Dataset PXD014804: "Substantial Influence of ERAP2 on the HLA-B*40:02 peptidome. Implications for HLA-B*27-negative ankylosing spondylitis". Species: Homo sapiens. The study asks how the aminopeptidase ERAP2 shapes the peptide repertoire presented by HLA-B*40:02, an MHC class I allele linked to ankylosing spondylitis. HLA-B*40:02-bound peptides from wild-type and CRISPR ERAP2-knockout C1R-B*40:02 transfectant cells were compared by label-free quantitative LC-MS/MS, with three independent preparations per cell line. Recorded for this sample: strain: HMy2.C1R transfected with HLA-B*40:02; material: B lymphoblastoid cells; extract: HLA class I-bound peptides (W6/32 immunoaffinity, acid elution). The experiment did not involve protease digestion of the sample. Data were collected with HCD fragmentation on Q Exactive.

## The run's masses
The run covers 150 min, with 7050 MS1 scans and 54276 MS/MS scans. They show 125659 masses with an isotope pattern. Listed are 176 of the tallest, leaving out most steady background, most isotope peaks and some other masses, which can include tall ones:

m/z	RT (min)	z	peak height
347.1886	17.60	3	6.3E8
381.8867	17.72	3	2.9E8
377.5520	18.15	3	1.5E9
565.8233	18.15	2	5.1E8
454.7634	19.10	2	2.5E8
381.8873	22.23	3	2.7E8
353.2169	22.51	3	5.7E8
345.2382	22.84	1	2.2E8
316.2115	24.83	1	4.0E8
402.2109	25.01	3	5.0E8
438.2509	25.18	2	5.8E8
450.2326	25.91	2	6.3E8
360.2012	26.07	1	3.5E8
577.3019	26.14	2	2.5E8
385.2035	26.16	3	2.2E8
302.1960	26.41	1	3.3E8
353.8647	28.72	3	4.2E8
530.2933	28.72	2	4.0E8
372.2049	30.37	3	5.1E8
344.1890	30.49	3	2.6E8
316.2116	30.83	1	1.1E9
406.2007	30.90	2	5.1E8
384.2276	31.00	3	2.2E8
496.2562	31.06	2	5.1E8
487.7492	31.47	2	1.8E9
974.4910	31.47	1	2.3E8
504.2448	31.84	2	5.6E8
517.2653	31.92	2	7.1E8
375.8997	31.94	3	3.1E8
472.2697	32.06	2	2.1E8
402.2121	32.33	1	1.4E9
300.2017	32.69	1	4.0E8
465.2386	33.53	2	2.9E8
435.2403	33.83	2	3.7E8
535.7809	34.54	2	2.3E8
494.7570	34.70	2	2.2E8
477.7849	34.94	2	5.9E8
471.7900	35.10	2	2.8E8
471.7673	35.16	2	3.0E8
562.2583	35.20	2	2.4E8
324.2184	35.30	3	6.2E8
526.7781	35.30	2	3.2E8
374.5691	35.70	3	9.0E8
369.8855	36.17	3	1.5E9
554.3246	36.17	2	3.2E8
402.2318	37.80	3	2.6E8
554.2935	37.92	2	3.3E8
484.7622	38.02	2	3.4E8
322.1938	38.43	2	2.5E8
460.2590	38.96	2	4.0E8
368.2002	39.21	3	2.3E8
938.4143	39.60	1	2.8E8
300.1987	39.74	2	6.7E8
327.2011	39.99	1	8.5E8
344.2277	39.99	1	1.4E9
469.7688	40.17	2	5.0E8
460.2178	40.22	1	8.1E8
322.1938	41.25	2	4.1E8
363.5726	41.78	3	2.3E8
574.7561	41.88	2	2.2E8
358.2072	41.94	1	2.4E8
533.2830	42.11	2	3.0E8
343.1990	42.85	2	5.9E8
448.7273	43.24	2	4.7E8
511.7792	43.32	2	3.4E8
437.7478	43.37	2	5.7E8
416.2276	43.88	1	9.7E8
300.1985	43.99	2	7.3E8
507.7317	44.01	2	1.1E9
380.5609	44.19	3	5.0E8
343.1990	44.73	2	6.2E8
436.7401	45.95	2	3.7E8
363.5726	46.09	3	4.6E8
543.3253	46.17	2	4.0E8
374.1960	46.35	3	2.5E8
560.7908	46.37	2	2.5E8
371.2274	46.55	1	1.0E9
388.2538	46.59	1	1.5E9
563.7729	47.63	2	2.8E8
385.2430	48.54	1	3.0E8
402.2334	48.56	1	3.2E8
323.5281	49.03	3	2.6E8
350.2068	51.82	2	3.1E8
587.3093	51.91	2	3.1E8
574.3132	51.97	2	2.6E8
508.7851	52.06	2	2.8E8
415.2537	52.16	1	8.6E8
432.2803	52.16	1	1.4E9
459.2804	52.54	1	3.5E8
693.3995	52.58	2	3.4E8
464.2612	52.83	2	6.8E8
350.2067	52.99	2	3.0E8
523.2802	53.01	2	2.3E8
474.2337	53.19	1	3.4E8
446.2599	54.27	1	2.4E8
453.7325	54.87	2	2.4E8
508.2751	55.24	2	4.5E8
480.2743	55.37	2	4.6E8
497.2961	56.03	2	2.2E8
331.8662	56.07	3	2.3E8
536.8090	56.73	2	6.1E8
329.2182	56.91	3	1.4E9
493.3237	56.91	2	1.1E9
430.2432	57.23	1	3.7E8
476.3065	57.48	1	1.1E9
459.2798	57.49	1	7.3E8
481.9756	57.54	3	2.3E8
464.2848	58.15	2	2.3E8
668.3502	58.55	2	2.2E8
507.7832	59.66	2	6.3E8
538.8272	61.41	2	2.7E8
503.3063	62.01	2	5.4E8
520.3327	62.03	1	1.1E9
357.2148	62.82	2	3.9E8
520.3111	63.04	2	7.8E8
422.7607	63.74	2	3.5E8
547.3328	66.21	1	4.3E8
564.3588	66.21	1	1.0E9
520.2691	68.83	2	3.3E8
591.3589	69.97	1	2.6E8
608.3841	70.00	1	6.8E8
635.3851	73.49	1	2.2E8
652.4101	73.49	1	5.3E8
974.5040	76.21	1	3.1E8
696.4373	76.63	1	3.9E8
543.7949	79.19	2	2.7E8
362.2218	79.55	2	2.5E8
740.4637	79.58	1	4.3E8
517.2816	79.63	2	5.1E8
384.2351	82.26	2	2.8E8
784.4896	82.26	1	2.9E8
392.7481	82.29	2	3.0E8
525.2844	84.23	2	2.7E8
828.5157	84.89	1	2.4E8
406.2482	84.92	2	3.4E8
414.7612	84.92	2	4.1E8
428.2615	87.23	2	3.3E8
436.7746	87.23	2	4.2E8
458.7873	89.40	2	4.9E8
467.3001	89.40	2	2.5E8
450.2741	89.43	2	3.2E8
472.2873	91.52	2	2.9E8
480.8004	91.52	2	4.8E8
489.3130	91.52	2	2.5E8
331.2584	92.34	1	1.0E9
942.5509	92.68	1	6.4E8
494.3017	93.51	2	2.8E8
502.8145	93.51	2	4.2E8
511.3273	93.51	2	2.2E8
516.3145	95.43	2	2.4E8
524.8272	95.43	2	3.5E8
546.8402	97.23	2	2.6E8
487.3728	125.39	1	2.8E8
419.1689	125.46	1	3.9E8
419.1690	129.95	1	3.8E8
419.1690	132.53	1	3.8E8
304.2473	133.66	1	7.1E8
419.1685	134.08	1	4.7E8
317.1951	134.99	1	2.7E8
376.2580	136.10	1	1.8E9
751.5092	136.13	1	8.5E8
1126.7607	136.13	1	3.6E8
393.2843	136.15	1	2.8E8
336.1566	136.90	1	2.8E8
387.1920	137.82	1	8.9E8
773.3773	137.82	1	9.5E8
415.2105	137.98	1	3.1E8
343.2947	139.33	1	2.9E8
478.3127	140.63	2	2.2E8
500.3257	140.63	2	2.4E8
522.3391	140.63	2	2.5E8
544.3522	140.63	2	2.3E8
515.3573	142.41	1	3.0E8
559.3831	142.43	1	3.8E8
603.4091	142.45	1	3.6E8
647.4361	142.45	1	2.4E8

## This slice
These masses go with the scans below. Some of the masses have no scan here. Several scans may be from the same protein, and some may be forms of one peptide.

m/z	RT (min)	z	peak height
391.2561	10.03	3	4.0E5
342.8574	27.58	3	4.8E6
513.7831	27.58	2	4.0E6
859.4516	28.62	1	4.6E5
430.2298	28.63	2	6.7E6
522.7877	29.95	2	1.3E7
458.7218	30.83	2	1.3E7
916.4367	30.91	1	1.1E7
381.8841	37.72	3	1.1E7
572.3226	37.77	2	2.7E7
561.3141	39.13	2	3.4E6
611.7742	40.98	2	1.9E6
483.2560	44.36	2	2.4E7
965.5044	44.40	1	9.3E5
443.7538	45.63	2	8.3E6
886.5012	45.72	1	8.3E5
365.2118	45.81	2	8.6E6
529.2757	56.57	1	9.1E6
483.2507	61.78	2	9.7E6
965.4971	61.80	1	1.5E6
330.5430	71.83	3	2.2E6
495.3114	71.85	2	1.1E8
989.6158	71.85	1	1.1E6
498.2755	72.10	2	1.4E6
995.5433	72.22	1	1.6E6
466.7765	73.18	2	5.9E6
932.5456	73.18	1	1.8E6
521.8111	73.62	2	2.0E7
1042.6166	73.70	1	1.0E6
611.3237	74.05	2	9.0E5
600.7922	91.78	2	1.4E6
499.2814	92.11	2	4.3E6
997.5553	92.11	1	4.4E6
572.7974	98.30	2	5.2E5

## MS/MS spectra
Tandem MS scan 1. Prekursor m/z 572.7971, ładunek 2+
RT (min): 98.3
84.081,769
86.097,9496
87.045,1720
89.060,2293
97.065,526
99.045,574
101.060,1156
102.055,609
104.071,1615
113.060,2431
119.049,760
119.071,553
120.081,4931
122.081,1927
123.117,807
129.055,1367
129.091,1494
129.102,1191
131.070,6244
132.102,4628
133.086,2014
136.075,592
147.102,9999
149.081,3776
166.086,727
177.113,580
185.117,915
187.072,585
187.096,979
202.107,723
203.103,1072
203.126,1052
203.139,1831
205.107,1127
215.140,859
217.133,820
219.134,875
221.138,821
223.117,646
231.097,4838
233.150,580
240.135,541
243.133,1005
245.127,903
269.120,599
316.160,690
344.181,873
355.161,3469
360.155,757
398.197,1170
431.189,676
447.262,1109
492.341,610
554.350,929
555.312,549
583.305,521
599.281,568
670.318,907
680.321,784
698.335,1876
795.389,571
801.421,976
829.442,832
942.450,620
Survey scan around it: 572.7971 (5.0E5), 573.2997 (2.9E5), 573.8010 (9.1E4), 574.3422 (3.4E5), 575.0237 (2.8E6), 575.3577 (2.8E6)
Plausible peptides: {"TELPAADPFAL": 0.99}
From: Uncharacterized protein FLJ45252 (Q6ZSR9)
Peak assignments:
86.097: L/I immonium
102.055: E immonium
120.081: F immonium
132.102: y1+
203.103: a2+
203.139: y2+
231.097: b2+
240.135: PAA internal
344.181: b3+
355.161: PAAD internal
360.155: DPF internal
431.189: ADPF internal
447.262: y4+
555.312: a6+
583.305: b6+
599.281: PAADPF internal
680.321: b7-H2O+
698.335: b7+
795.389: b8+
801.421: y8+
942.450: b9+

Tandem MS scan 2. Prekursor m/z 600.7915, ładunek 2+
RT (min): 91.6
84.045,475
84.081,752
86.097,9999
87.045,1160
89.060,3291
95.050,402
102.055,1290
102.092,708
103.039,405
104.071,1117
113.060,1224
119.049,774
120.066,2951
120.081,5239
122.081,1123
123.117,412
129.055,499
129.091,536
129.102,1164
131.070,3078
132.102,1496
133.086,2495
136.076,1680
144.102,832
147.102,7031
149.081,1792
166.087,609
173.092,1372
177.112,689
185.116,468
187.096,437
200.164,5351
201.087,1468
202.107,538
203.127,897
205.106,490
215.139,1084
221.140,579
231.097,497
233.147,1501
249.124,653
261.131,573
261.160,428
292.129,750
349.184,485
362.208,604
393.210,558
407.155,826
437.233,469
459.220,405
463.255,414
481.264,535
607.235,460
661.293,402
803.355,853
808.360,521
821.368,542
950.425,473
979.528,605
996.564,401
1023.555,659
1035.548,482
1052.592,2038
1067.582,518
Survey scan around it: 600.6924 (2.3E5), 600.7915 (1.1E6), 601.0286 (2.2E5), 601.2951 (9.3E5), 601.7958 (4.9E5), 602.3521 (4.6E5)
Plausible peptides: {"AEYQDLTFLT": 0.99}
From: Calcium and integrin-binding protein 1 (CIB1, Q99828)
Peak assignments:
84.045: E-H2O immonium
86.097: L/I immonium
102.055: y1-H2O+
120.066: y1+
120.081: F immonium
136.076: Y immonium
173.092: a2+
201.087: b2+
215.139: y2-H2O+
233.147: y2+
362.208: y3-H2O+
407.155: YQD internal
463.255: y4-H2O+
481.264: y4+
607.235: b5+
803.355: b7-H2O+
821.368: b7+
950.425: b8-H2O+

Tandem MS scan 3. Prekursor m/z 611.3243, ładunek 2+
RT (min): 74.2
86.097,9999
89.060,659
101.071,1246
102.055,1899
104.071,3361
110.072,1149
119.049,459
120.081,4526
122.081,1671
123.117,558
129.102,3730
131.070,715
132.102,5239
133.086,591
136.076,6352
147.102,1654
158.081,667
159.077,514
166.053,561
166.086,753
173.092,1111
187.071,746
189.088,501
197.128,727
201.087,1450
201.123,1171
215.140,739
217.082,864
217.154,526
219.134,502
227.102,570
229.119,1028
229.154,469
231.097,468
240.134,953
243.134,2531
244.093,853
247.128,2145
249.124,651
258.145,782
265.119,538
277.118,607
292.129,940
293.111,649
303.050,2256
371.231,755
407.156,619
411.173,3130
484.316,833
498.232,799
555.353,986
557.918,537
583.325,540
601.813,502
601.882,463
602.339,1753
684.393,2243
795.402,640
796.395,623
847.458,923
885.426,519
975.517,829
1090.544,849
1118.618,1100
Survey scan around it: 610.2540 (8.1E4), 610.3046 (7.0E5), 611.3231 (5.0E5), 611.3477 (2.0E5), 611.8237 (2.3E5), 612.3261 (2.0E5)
Plausible peptides: {"KELLAEYQDL": 0.99}
From: Calcium and integrin-binding protein 1 (CIB1, Q99828)
Peak assignments:
86.097: L/I immonium
101.071: Q immonium
102.055: E immonium
132.102: y1+
136.076: Y immonium
229.119: y2-H2O+
240.134: b2-H2O+
247.128: y2+
258.145: b2+
371.231: b3+
407.156: YQD internal
484.316: b4+
555.353: b5+
684.393: b6+
847.458: b7+
975.517: b8+
1090.544: b9+

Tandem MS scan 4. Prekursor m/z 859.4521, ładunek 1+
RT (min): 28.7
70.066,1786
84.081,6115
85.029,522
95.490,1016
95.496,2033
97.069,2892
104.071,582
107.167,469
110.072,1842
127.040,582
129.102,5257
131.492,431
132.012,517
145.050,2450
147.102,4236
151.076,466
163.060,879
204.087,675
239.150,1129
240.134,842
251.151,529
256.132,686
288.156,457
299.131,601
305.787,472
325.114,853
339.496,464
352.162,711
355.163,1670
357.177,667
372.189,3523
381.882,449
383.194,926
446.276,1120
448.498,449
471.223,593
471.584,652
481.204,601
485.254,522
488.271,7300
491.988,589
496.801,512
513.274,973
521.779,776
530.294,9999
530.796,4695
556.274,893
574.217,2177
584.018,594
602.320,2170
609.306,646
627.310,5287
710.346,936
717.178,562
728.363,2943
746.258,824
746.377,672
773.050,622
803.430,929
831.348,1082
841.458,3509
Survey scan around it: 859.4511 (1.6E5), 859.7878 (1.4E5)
Plausible peptides: {"KENPSATL": 0.99}
From: Regulator of nonsense transcripts 1 (UPF1, Q92900)
Peak assignments:
70.066: P immonium
84.081: K-NH3 immonium
256.132: PSA internal
357.177: PSAT internal
372.189: b3+
488.271: y5+
556.274: b5+
602.320: y6+
609.306: b6-H2O+
627.310: b6+
710.346: b7-H2O+
728.363: b7+
841.458: p-H2O+

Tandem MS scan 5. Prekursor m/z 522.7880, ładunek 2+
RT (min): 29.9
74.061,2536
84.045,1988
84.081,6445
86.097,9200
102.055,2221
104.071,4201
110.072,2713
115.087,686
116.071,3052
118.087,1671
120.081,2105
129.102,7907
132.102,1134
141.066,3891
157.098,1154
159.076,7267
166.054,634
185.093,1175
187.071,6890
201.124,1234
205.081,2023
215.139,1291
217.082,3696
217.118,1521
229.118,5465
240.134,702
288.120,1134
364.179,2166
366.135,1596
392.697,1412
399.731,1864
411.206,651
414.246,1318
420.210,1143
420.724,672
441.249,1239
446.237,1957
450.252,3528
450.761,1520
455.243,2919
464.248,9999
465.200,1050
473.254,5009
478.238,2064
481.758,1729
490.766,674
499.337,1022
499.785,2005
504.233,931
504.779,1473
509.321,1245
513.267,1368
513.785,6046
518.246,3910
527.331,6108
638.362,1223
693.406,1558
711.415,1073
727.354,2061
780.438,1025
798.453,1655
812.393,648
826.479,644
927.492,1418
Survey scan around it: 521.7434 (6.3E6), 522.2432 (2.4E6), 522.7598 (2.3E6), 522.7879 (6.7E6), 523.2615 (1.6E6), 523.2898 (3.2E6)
Plausible peptides: {"REKLPSSEV": 0.99}
From: TRAF-interacting protein with FHA domain-containing protein A (TIFA, Q96CG3)
Peak assignments:
84.045: E-H2O immonium
84.081: K-NH3 immonium
86.097: L/I immonium
102.055: E immonium
118.087: y1+
229.118: y2-H2O+
399.731: b7++
414.246: b3+
455.243: b8-H2O++
464.248: b8++
499.337: a4+
509.321: b4-H2O+
513.785: p-H2O++
518.246: y5+
527.331: b4+
693.406: b6-H2O+
711.415: b6+
780.438: b7-H2O+
798.453: b7+
927.492: b8+

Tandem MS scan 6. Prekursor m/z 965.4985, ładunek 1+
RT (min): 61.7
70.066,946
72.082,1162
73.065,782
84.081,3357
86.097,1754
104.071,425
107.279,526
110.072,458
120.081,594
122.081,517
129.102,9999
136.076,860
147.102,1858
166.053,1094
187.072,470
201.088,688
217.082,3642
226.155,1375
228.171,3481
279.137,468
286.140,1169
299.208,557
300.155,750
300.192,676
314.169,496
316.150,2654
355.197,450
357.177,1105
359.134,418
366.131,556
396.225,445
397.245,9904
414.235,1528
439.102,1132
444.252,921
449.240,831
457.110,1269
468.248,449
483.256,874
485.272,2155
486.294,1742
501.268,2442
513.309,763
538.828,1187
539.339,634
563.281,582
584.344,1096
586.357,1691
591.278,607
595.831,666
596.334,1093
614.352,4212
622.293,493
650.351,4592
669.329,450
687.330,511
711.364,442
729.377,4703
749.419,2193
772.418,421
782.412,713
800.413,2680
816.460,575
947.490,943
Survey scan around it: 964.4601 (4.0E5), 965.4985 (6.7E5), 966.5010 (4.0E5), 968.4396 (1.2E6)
Plausible peptides: {"SEVKGLDAF": 0.99}
From: Tetratricopeptide repeat protein 27 (TTC27, Q6P3X3)
Peak assignments:
72.082: V immonium
84.081: K-NH3 immonium
86.097: L/I immonium
120.081: F immonium
217.082: b2+
286.140: GLD internal
299.208: KGL internal
300.155: LDA internal
316.150: b3+
357.177: GLDA internal
414.235: EVKG internal
483.256: b5-H2O+
501.268: b5+
586.357: a6+
596.334: b6-H2O+
614.352: b6+
650.351: y6+
711.364: b7-H2O+
729.377: b7+
749.419: y7+
772.418: a8+
800.413: b8+
947.490: p-H2O+

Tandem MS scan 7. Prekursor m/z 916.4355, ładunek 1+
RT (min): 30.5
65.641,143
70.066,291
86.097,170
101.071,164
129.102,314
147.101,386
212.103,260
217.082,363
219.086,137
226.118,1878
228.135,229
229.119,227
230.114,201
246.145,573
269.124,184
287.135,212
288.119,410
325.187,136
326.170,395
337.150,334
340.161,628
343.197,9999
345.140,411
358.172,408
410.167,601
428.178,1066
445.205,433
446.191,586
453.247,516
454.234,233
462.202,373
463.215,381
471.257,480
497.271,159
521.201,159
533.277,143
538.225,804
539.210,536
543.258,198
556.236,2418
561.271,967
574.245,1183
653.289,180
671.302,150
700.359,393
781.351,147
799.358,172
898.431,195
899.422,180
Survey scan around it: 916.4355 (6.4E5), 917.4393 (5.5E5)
Plausible peptides: {"SEAGTQPQV": 0.98}
From: Heat shock protein 105 kDa (HSPH1, Q92598)
Peak assignments:
70.066: P immonium
101.071: Q immonium
212.103: TQ-H2O internal
217.082: b2+
226.118: QP internal
228.135: y2-H2O+
230.114: TQ internal
246.145: y2+
269.124: GTQ-H2O internal
287.135: GTQ internal
288.119: b3+
325.187: y3-H2O+
343.197: y3+
345.140: b4+
358.172: AGTQ internal
428.178: b5-H2O+
446.191: b5+
453.247: y4-H2O+
454.234: y4-NH3+
471.257: y4+
556.236: b6-H2O+
574.245: b6+
653.289: b7-H2O+
671.302: b7+
700.359: y7+
781.351: b8-H2O+
799.358: b8+
898.431: p-H2O+

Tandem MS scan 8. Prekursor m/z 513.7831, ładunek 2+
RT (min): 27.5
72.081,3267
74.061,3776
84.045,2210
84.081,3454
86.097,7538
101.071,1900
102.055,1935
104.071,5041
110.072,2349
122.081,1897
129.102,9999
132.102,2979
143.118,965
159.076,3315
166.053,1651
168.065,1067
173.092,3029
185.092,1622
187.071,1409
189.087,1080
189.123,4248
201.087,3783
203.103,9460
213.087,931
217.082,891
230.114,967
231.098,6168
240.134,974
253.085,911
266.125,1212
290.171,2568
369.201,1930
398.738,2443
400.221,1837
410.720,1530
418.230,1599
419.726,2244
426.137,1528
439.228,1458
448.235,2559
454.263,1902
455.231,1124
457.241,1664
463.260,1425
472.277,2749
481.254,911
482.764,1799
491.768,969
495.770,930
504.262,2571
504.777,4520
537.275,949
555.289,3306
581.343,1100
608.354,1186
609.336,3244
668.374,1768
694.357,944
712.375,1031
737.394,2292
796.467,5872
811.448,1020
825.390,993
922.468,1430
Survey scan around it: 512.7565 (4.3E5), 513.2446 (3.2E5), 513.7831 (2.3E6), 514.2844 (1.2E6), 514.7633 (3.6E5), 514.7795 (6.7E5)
Plausible peptides: {"TEKIHQTGL": 0.99}
From: Regulator of nonsense transcripts 1 (UPF1, Q92900)
Peak assignments:
74.061: a1+
84.045: E-H2O immonium
84.081: K-NH3 immonium
86.097: L/I immonium
101.071: Q immonium
102.055: E immonium
110.072: H immonium
132.102: y1+
159.076: TG internal
189.123: y2+
203.103: a2+
213.087: b2-H2O+
230.114: QT internal
231.098: b2+
266.125: HQ internal
290.171: y3+
369.201: b6++
398.738: y7++
400.221: y4-H2O+
410.720: b7-H2O++
418.230: y4+
419.726: b7++
439.228: b8-H2O++
448.235: b8++
454.263: b4-H2O+
463.260: y8++
472.277: b4+
504.777: p-H2O++
537.275: y5-H2O+
555.289: y5+
581.343: a5+
609.336: b5+
668.374: y6+
737.394: b6+
796.467: y7+

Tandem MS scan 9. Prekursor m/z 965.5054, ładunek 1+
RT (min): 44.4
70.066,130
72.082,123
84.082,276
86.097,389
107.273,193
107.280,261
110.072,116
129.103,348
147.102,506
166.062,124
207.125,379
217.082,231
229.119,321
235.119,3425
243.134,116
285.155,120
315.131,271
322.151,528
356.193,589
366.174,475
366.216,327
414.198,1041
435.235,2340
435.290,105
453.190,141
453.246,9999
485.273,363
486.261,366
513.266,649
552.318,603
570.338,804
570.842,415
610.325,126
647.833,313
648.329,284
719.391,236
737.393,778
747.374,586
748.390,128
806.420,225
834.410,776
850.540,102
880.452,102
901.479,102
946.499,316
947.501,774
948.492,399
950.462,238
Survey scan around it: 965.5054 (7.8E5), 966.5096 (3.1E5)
Plausible peptides: {"VEGQVPHSL": 0.99}
From: F-box only protein 7 (FBXO7, Q9Y3I1)
Peak assignments:
70.066: P immonium
72.082: V immonium
86.097: L/I immonium
110.072: H immonium
207.125: PH-CO internal
229.119: b2+
235.119: PH internal
285.155: GQV internal
315.131: EGQ internal
322.151: PHS internal
356.193: y3+
414.198: b4+
435.235: y4-H2O+
453.246: y4+
485.273: a5+
513.266: b5+
552.318: y5+
610.325: b6+
719.391: y7-H2O+
737.393: y7+
747.374: b7+
806.420: a8+
834.410: b8+
947.501: p-H2O+

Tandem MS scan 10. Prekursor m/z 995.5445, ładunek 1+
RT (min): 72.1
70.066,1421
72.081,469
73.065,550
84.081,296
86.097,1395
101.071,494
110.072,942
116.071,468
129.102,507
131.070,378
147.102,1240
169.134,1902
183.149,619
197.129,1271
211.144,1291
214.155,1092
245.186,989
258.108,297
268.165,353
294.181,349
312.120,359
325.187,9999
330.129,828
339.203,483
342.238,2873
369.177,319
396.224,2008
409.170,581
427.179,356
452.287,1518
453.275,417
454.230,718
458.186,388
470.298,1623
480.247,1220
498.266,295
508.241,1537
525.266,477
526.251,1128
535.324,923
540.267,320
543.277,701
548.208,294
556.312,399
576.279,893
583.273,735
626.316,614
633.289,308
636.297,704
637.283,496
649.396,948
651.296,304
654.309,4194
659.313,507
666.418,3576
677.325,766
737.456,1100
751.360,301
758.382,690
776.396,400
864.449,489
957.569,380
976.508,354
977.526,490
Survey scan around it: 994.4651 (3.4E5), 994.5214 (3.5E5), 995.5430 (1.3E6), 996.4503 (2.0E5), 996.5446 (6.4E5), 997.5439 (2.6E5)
Plausible peptides: {"EEAPVQPIL": 0.99}
From: Histone-lysine N-methyltransferase NSD3 (NSD3, Q9BZ95)
Peak assignments:
70.066: P immonium
72.081: V immonium
86.097: L/I immonium
101.071: Q immonium
169.134: PV-CO internal
183.149: PI-CO internal
197.129: PV internal
211.144: PI internal
245.186: y2+
268.165: APV internal
325.187: PVQ internal
330.129: b3+
339.203: QPI internal
342.238: y3+
396.224: APVQ internal
409.170: b4-H2O+
427.179: b4+
452.287: y4-H2O+
453.275: y4-NH3+
470.298: y4+
508.241: b5-H2O+
526.251: b5+
535.324: PVQPI internal
626.316: a6+
636.297: b6-H2O+
637.283: b6-NH3+
649.396: y6-NH3+
654.309: b6+
666.418: y6+
737.456: y7+
751.360: b7+
864.449: b8+
977.526: p-H2O+

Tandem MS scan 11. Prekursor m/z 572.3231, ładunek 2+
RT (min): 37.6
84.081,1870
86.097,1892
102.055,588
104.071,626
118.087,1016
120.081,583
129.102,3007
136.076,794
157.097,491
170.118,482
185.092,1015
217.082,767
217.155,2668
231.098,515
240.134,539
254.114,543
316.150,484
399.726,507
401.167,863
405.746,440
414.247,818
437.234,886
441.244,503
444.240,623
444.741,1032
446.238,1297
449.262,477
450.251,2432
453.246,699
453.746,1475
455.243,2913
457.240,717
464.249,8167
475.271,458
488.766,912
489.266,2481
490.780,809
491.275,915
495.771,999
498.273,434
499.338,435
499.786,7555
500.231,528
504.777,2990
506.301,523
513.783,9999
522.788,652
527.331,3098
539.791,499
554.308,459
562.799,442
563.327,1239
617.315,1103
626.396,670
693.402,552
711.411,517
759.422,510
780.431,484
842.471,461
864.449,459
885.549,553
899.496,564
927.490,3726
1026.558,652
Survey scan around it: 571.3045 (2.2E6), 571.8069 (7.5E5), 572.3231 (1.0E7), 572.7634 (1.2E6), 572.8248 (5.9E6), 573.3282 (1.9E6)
Compared with scan 5, the neutral mass is about 99.07 Da heavier. The peaks in common include scan 5's b3+, b4+, b6+, b7++, b8+, b8++ and y1+. Moved by the same mass: scan 5's y5+ to 617.315 (y6+ here).
Plausible peptides: {"REKLPSSEVV": 0.99}
From: TRAF-interacting protein with FHA domain-containing protein A (TIFA, Q96CG3)
Peak assignments:
84.081: K-NH3 immonium
86.097: L/I immonium
102.055: E immonium
118.087: y1+
157.097: PS-CO internal
185.092: PS internal
217.082: SE internal
217.155: y2+
316.150: SEV internal
399.726: b7++
401.167: PSSE internal
414.247: b3+
455.243: b8-H2O++
464.249: b8++
499.338: a4+
504.777: b9-H2O++
513.783: b9++
527.331: b4+
617.315: y6+
693.402: b6-H2O+
711.411: b6+
780.431: b7-H2O+
899.496: a8+
927.490: b8+
1026.558: b9+

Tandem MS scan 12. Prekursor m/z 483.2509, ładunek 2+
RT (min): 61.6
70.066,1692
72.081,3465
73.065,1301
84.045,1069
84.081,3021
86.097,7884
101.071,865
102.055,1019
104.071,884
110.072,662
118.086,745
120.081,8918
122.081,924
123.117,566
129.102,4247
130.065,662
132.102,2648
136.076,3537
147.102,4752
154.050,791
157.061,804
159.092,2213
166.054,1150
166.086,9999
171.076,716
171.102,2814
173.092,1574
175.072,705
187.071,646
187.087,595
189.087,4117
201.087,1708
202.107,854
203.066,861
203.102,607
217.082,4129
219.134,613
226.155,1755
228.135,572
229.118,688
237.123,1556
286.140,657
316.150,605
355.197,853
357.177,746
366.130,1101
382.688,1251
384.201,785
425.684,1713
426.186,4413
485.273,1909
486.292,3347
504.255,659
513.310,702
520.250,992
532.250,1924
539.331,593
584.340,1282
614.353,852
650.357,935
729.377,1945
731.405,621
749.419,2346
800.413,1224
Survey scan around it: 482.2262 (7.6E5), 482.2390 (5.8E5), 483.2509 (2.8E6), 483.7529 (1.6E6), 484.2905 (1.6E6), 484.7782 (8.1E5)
Same neutral mass as scan 6, in a different charge state and at about the same time. Shared peaks include that scan's b2+, b3+, b6+, b7+, b8+, y6+ and y7+.
Plausible peptides: {"SEVKGLDAF": 0.99}
From: Tetratricopeptide repeat protein 27 (TTC27, Q6P3X3)
Peak assignments:
72.081: V immonium
84.045: E-H2O immonium
84.081: K-NH3 immonium
86.097: L/I immonium
102.055: E immonium
120.081: F immonium
166.086: y1+
187.071: DA internal
189.087: a2+
217.082: b2+
229.118: EV internal
237.123: y2+
286.140: GLD internal
316.150: b3+
357.177: GLDA internal
614.353: b6+
650.357: y6+
729.377: b7+
731.405: y7-H2O+
749.419: y7+
800.413: b8+

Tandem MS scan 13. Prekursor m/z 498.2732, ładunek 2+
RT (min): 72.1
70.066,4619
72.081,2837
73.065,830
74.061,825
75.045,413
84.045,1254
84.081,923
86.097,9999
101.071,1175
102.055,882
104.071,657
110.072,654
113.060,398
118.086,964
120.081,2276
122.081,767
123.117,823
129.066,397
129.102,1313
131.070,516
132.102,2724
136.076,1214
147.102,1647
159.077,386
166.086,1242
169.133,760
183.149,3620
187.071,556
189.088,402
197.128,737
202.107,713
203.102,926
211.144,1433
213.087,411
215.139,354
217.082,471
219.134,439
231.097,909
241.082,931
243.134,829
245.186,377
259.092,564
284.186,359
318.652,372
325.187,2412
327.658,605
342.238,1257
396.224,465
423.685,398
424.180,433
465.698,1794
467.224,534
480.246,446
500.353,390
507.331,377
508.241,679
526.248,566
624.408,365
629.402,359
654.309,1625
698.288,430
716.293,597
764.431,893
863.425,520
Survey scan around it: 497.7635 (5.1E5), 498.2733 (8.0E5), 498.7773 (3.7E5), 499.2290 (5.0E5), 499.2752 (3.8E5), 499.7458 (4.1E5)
Same neutral mass as scan 10, in a different charge state and at about the same time. Recurring here: that scan's b5+, b6+, y2+ and y3+.
Plausible peptides: {"EEAPVQPIL": 0.98}
From: Histone-lysine N-methyltransferase NSD3 (NSD3, Q9BZ95)
Peak assignments:
70.066: P immonium
72.081: V immonium
84.045: E-H2O immonium
86.097: L/I immonium
101.071: Q immonium
102.055: a1+
132.102: y1+
231.097: a2+
241.082: b2-H2O+
245.186: y2+
259.092: b2+
325.187: PVQ internal
342.238: y3+
396.224: APVQ internal
508.241: b5-H2O+
526.248: b5+
654.309: b6+

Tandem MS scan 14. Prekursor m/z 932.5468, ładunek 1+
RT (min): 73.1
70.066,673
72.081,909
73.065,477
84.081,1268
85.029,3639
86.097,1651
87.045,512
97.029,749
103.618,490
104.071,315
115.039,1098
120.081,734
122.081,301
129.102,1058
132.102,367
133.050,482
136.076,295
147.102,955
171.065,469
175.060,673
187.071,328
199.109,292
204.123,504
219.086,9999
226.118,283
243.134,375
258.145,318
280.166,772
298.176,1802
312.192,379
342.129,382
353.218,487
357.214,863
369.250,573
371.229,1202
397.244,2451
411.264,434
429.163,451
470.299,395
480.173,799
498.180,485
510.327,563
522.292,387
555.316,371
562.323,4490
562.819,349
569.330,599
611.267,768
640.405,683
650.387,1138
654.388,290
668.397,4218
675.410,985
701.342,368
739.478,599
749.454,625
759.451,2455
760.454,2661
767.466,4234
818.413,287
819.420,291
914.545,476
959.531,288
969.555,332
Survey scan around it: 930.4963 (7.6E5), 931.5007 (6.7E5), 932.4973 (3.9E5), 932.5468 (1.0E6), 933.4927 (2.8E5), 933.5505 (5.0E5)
Plausible peptides: {"KELPTVVF": 0.99}
From: Guanine nucleotide-binding protein-like 3 (GNL3, Q9BVP2)
Peak assignments:
70.066: P immonium
72.081: V immonium
84.081: K-NH3 immonium
86.097: L/I immonium
120.081: F immonium
258.145: b2+
280.166: PTV-H2O internal
298.176: PTV internal
312.192: LPT internal
371.229: b3+
397.244: PTVV internal
562.323: y5+
569.330: b5+
640.405: a6+
650.387: b6-H2O+
668.397: b6+
675.410: y6+
749.454: b7-H2O+
767.466: b7+

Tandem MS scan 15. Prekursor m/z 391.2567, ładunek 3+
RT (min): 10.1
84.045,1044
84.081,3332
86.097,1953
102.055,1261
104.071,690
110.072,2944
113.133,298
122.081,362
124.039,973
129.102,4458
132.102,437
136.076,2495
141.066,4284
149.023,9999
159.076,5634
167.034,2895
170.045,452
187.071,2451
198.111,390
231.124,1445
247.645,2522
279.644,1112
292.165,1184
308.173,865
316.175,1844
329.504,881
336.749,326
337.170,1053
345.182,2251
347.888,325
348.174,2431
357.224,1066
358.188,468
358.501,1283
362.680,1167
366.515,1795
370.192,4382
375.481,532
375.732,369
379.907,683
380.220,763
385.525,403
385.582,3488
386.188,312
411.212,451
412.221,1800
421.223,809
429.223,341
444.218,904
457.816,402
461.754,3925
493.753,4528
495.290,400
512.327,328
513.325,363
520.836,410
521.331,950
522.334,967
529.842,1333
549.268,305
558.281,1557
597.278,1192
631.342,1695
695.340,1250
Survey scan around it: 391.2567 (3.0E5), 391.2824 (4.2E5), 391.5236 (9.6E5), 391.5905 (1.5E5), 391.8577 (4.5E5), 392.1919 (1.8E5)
Plausible peptides: {"KELEKKRKL": 0.60, "something unlisted": 0.40}
From: Guanine nucleotide-binding protein-like 3 (GNL3, Q9BVP2), if the peptide is right
Peak assignments:
84.045: E-H2O immonium
84.081: K-NH3 immonium
86.097: L/I immonium
102.055: E immonium
132.102: y1+
336.749: y5++
385.582: p-NH3+++
457.816: y7++
512.327: b8-NH3++
513.325: y8-H2O++
520.836: b8++
522.334: y8++

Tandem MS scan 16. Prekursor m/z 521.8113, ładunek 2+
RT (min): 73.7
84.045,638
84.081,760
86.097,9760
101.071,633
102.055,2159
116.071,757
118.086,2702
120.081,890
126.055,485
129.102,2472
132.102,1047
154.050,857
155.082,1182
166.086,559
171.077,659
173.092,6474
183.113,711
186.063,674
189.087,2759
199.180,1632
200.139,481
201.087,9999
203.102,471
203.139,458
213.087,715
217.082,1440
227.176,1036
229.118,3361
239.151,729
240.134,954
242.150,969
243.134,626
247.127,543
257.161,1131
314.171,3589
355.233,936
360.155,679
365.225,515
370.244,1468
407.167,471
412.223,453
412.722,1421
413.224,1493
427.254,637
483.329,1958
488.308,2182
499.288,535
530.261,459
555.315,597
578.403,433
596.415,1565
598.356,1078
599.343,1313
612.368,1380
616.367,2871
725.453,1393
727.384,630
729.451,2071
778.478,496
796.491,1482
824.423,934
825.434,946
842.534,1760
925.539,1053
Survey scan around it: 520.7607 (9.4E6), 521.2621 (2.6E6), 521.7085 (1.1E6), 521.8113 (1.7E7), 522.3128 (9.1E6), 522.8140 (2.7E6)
Plausible peptides: {"AELLQKIEV": 0.99}
From: Heat shock protein 105 kDa (HSPH1, Q92598)
Peak assignments:
84.045: E-H2O immonium
84.081: K-NH3 immonium
86.097: L/I immonium
101.071: Q immonium
102.055: E immonium
118.086: y1+
173.092: a2+
199.180: LL-CO internal
201.087: b2+
227.176: LL internal
229.118: y2-H2O+
242.150: LQ internal
243.134: EL internal
247.127: y2+
257.161: QK internal
314.171: b3+
355.233: LLQ internal
365.225: y6++
370.244: LQK internal
427.254: b4+
483.329: LLQK internal
488.308: y4+
499.288: QKIE internal
555.315: b5+
598.356: y5-H2O+
599.343: y5-NH3+
616.367: y5+
729.451: y6+
778.478: b7-H2O+
796.491: b7+
842.534: y7+
925.539: b8+

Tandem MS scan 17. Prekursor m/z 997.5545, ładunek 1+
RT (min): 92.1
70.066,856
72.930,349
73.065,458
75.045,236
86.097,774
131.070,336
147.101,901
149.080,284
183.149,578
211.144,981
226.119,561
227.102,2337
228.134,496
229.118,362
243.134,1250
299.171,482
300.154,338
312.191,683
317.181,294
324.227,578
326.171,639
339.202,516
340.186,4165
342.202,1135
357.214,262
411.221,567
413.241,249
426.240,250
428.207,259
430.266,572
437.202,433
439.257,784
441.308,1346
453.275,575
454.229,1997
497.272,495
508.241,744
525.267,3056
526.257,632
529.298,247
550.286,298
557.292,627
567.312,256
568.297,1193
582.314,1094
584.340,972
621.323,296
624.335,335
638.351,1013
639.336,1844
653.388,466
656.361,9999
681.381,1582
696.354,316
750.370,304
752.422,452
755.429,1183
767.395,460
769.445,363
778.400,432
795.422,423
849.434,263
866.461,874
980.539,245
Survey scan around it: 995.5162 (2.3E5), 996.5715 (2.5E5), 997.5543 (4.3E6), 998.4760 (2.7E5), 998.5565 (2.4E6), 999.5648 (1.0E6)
Plausible peptides: {"LEVPEINAL": 0.90}
From: THO complex subunit 6 (THOC6, Q86W42)
Peak assignments:
70.066: P immonium
86.097: L/I immonium
227.102: PE internal
228.134: IN internal
229.118: EV internal
243.134: b2+
299.171: y3-H2O+
317.181: y3+
326.171: EVP internal
340.186: PEI internal
342.202: b3+
413.241: y4-NH3+
430.266: y4+
439.257: b4+
454.229: PEIN internal
525.267: PEINA internal
550.286: b5-H2O+
568.297: b5+
638.351: y6-H2O+
639.336: y6-NH3+
653.388: a6+
656.361: y6+
681.381: b6+
755.429: y7+
778.400: b7-NH3+
795.422: b7+
849.434: b8-NH3+
866.461: b8+

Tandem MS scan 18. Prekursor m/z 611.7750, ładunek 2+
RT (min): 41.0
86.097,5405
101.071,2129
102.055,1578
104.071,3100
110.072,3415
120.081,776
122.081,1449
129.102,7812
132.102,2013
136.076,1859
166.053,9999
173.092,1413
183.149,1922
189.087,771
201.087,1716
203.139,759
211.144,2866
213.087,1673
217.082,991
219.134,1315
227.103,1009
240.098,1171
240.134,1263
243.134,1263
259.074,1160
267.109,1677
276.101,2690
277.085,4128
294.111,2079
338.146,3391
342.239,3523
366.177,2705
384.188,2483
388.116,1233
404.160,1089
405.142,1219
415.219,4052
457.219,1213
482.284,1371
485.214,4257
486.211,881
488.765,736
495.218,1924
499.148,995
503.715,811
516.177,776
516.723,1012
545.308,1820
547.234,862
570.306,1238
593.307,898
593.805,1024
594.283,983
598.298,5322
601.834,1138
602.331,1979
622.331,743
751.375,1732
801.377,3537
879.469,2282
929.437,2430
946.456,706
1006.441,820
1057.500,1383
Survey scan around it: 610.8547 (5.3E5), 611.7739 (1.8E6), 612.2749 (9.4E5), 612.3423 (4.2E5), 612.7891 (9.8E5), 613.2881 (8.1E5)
Plausible peptides: none found

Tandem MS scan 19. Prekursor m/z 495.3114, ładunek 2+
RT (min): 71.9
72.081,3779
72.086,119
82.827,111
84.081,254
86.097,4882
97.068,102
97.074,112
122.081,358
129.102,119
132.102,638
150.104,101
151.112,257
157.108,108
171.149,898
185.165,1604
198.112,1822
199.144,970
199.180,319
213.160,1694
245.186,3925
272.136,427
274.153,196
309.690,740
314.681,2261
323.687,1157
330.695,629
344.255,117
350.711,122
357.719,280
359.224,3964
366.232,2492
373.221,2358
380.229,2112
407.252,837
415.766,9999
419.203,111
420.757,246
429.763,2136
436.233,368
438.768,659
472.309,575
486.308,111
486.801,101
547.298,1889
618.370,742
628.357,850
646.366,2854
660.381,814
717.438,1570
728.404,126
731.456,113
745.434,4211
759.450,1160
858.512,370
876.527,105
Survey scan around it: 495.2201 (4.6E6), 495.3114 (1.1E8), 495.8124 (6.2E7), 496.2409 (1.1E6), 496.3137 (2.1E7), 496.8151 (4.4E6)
Plausible peptides: {"RDFKVVLL": 0.99}
From: Replication factor C subunit 3 (RFC3, P40938)
Peak assignments:
72.081: V immonium
84.081: K-NH3 immonium
86.097: L/I immonium
132.102: y1+
171.149: VV-CO internal
185.165: VL-CO internal
199.144: VV internal
213.160: VL internal
245.186: y2+
272.136: b2+
274.153: b4++
314.681: b5-H2O++
323.687: b5++
344.255: y3+
373.221: b6++
419.203: b3+
420.757: b7-H2O++
429.763: b7++
486.308: p-H2O++
486.801: p-NH3++
547.298: b4+
618.370: a5+
628.357: b5-H2O+
646.366: b5+
717.438: a6+
728.404: b6-NH3+
745.434: b6+
858.512: b7+

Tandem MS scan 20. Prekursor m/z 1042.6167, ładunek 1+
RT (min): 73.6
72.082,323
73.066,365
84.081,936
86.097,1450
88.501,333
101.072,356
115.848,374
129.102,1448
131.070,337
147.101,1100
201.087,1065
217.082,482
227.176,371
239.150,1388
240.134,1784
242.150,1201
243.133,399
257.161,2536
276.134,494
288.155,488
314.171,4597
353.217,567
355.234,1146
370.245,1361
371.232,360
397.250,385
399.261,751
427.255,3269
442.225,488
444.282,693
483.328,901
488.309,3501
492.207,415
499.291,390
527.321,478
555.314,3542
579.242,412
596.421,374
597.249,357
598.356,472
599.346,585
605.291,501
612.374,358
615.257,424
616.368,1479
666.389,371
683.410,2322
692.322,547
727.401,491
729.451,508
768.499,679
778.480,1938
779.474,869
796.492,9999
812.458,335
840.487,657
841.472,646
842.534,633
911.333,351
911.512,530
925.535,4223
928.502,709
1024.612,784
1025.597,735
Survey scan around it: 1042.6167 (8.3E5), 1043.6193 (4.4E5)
The same neutral mass as scan 16, in a different charge state and at about the same time. Recurring here: scan 16's b4+, b5+, b7+, b8+, y4+, y5+, y6+ and y7+.
Plausible peptides: {"AELLQKIEV": 0.99}
From: Heat shock protein 105 kDa (HSPH1, Q92598)
Peak assignments:
72.082: V immonium
84.081: K-NH3 immonium
86.097: L/I immonium
101.072: Q immonium
201.087: b2+
227.176: LL internal
242.150: LQ internal
243.133: EL internal
257.161: QK internal
314.171: b3+
355.234: LLQ internal
370.245: LQK internal
399.261: a4+
427.255: b4+
483.328: LLQK internal
488.309: y4+
499.291: QKIE internal
527.321: a5+
555.314: b5+
598.356: y5-H2O+
599.346: y5-NH3+
616.368: y5+
683.410: b6+
729.451: y6+
768.499: a7+
778.480: b7-H2O+
796.492: b7+
842.534: y7+
925.535: b8+
1024.612: p-H2O+
1025.597: p-NH3+

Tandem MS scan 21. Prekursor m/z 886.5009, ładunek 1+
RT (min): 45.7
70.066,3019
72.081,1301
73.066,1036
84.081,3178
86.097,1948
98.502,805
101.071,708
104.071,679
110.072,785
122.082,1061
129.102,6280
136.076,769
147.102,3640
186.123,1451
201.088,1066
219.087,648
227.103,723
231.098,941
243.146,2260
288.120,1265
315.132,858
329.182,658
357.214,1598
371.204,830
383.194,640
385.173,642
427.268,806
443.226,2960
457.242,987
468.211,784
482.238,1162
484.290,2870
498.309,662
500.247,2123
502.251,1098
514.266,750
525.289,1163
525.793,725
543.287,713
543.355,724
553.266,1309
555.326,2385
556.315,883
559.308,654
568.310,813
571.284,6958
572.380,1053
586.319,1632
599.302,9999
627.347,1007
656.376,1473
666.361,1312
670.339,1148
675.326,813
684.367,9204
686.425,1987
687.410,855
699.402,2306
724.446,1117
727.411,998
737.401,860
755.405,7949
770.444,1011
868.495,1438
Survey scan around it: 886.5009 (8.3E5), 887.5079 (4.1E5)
Plausible peptides: {"AEGGKGALAL": 0.99}
From: C-1-tetrahydrofolate synthase, cytoplasmic (MTHFD1, P11586)
Peak assignments:
84.081: K-NH3 immonium
86.097: L/I immonium
201.088: b2+
243.146: GGK internal
315.132: b4+
443.226: b5+
482.238: b6-H2O+
500.247: b6+
543.287: a7+
553.266: b7-H2O+
571.284: b7+
572.380: y6+
656.376: a8+
666.361: b8-H2O+
684.367: b8+
686.425: y8+
727.411: a9+
737.401: b9-H2O+
755.405: b9+
868.495: p-H2O+

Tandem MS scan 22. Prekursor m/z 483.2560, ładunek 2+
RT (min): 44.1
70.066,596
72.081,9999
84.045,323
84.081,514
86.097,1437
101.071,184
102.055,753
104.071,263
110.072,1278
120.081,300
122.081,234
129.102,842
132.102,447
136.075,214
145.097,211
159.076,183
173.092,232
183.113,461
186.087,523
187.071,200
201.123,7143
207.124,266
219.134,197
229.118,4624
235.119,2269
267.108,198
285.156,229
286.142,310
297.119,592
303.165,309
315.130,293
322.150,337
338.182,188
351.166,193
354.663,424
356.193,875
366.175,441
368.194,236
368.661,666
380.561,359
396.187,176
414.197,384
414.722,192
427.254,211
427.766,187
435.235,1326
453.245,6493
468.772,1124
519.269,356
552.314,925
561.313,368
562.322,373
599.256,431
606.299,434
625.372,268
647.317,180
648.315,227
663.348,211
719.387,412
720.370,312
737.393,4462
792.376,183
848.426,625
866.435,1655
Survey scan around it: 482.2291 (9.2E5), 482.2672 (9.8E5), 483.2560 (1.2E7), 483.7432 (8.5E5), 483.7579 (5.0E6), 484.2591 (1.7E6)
Same neutral mass as scan 9, at another charge and at about the same time. The peaks in common include scan 9's b2+, b4+, y3+, y4+, y5+ and y7+.
Plausible peptides: {"VEGQVPHSL": 0.99}
From: F-box only protein 7 (FBXO7, Q9Y3I1)
Peak assignments:
70.066: P immonium
72.081: V immonium
84.045: E-H2O immonium
86.097: L/I immonium
101.071: Q immonium
102.055: E immonium
110.072: H immonium
132.102: y1+
159.076: EG-CO internal
186.087: GQ internal
187.071: EG internal
201.123: a2+
207.124: PH-CO internal
219.134: y2+
229.118: b2+
235.119: PH internal
285.156: GQV internal
286.142: b3+
297.119: EGQ-H2O internal
315.130: EGQ internal
322.150: PHS internal
338.182: y3-H2O+
356.193: y3+
396.187: b4-H2O+
414.197: b4+
435.235: y4-H2O+
453.245: y4+
552.314: y5+
663.348: y6-NH3+
719.387: y7-H2O+
720.370: y7-NH3+
737.393: y7+
848.426: y8-H2O+
866.435: y8+

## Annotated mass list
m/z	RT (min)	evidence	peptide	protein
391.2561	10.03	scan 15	KELEKKRKL (uncertain)	GNL3, if the peptide is right
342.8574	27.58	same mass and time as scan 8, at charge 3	TEKIHQTGL	UPF1
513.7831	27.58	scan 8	TEKIHQTGL	UPF1
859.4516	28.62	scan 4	KENPSATL	UPF1
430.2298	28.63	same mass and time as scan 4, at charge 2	KENPSATL	UPF1
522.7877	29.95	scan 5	REKLPSSEV	TIFA
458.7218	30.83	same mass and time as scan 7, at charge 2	SEAGTQPQV	HSPH1
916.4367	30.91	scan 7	SEAGTQPQV	HSPH1
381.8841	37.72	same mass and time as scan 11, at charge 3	REKLPSSEVV	TIFA
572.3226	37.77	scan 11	REKLPSSEVV	TIFA
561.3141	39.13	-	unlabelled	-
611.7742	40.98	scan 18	unlabelled	-
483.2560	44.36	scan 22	VEGQVPHSL	FBXO7
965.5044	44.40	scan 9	VEGQVPHSL	FBXO7
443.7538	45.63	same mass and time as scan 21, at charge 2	AEGGKGALAL	MTHFD1
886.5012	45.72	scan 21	AEGGKGALAL	MTHFD1
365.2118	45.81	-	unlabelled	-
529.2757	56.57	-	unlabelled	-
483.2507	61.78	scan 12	SEVKGLDAF	TTC27
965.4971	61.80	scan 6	SEVKGLDAF	TTC27
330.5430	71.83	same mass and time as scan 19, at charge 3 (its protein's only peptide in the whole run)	RDFKVVLL	RFC3 (rests on one peptide)
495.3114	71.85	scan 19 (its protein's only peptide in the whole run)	RDFKVVLL	RFC3 (rests on one peptide)
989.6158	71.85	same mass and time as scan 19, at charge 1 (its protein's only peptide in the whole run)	RDFKVVLL	RFC3 (rests on one peptide)
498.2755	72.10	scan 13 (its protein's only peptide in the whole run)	EEAPVQPIL	NSD3 (rests on one peptide)
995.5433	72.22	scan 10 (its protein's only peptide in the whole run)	EEAPVQPIL	NSD3 (rests on one peptide)
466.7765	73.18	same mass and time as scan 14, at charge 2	KELPTVVF	GNL3
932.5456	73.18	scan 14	KELPTVVF	GNL3
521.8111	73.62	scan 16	AELLQKIEV	HSPH1
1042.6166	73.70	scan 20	AELLQKIEV	HSPH1
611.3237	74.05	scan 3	KELLAEYQDL	CIB1
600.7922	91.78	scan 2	AEYQDLTFLT	CIB1
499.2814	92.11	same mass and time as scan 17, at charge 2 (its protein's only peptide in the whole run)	LEVPEINAL	THOC6 (rests on one peptide)
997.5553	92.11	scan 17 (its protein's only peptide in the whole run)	LEVPEINAL	THOC6 (rests on one peptide)
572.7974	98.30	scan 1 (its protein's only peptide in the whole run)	TELPAADPFAL	Uncharacterized protein FLJ45252 (Q6ZSR9) (rests on one peptide)

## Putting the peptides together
- Scans 2 and 3: 2 peptides of Calcium and integrin-binding protein 1 (CIB1, Q99828). These scans cover residues 10-23 of its 191 residues.
- Scans 4 and 8: 2 peptides of Regulator of nonsense transcripts 1 (UPF1, Q92900). These scans cover residues 270-277 and 542-550 of its 1129 residues.
- Scans 5 and 11: 2 peptides of TRAF-interacting protein with FHA domain-containing protein A (TIFA, Q96CG3). These scans cover residues 38-47 of its 184 residues.
- Scans 7, 16 and 20: 2 peptides of Heat shock protein 105 kDa (HSPH1, Q92598). These scans cover residues 311-319 and 536-544 of its 858 residues.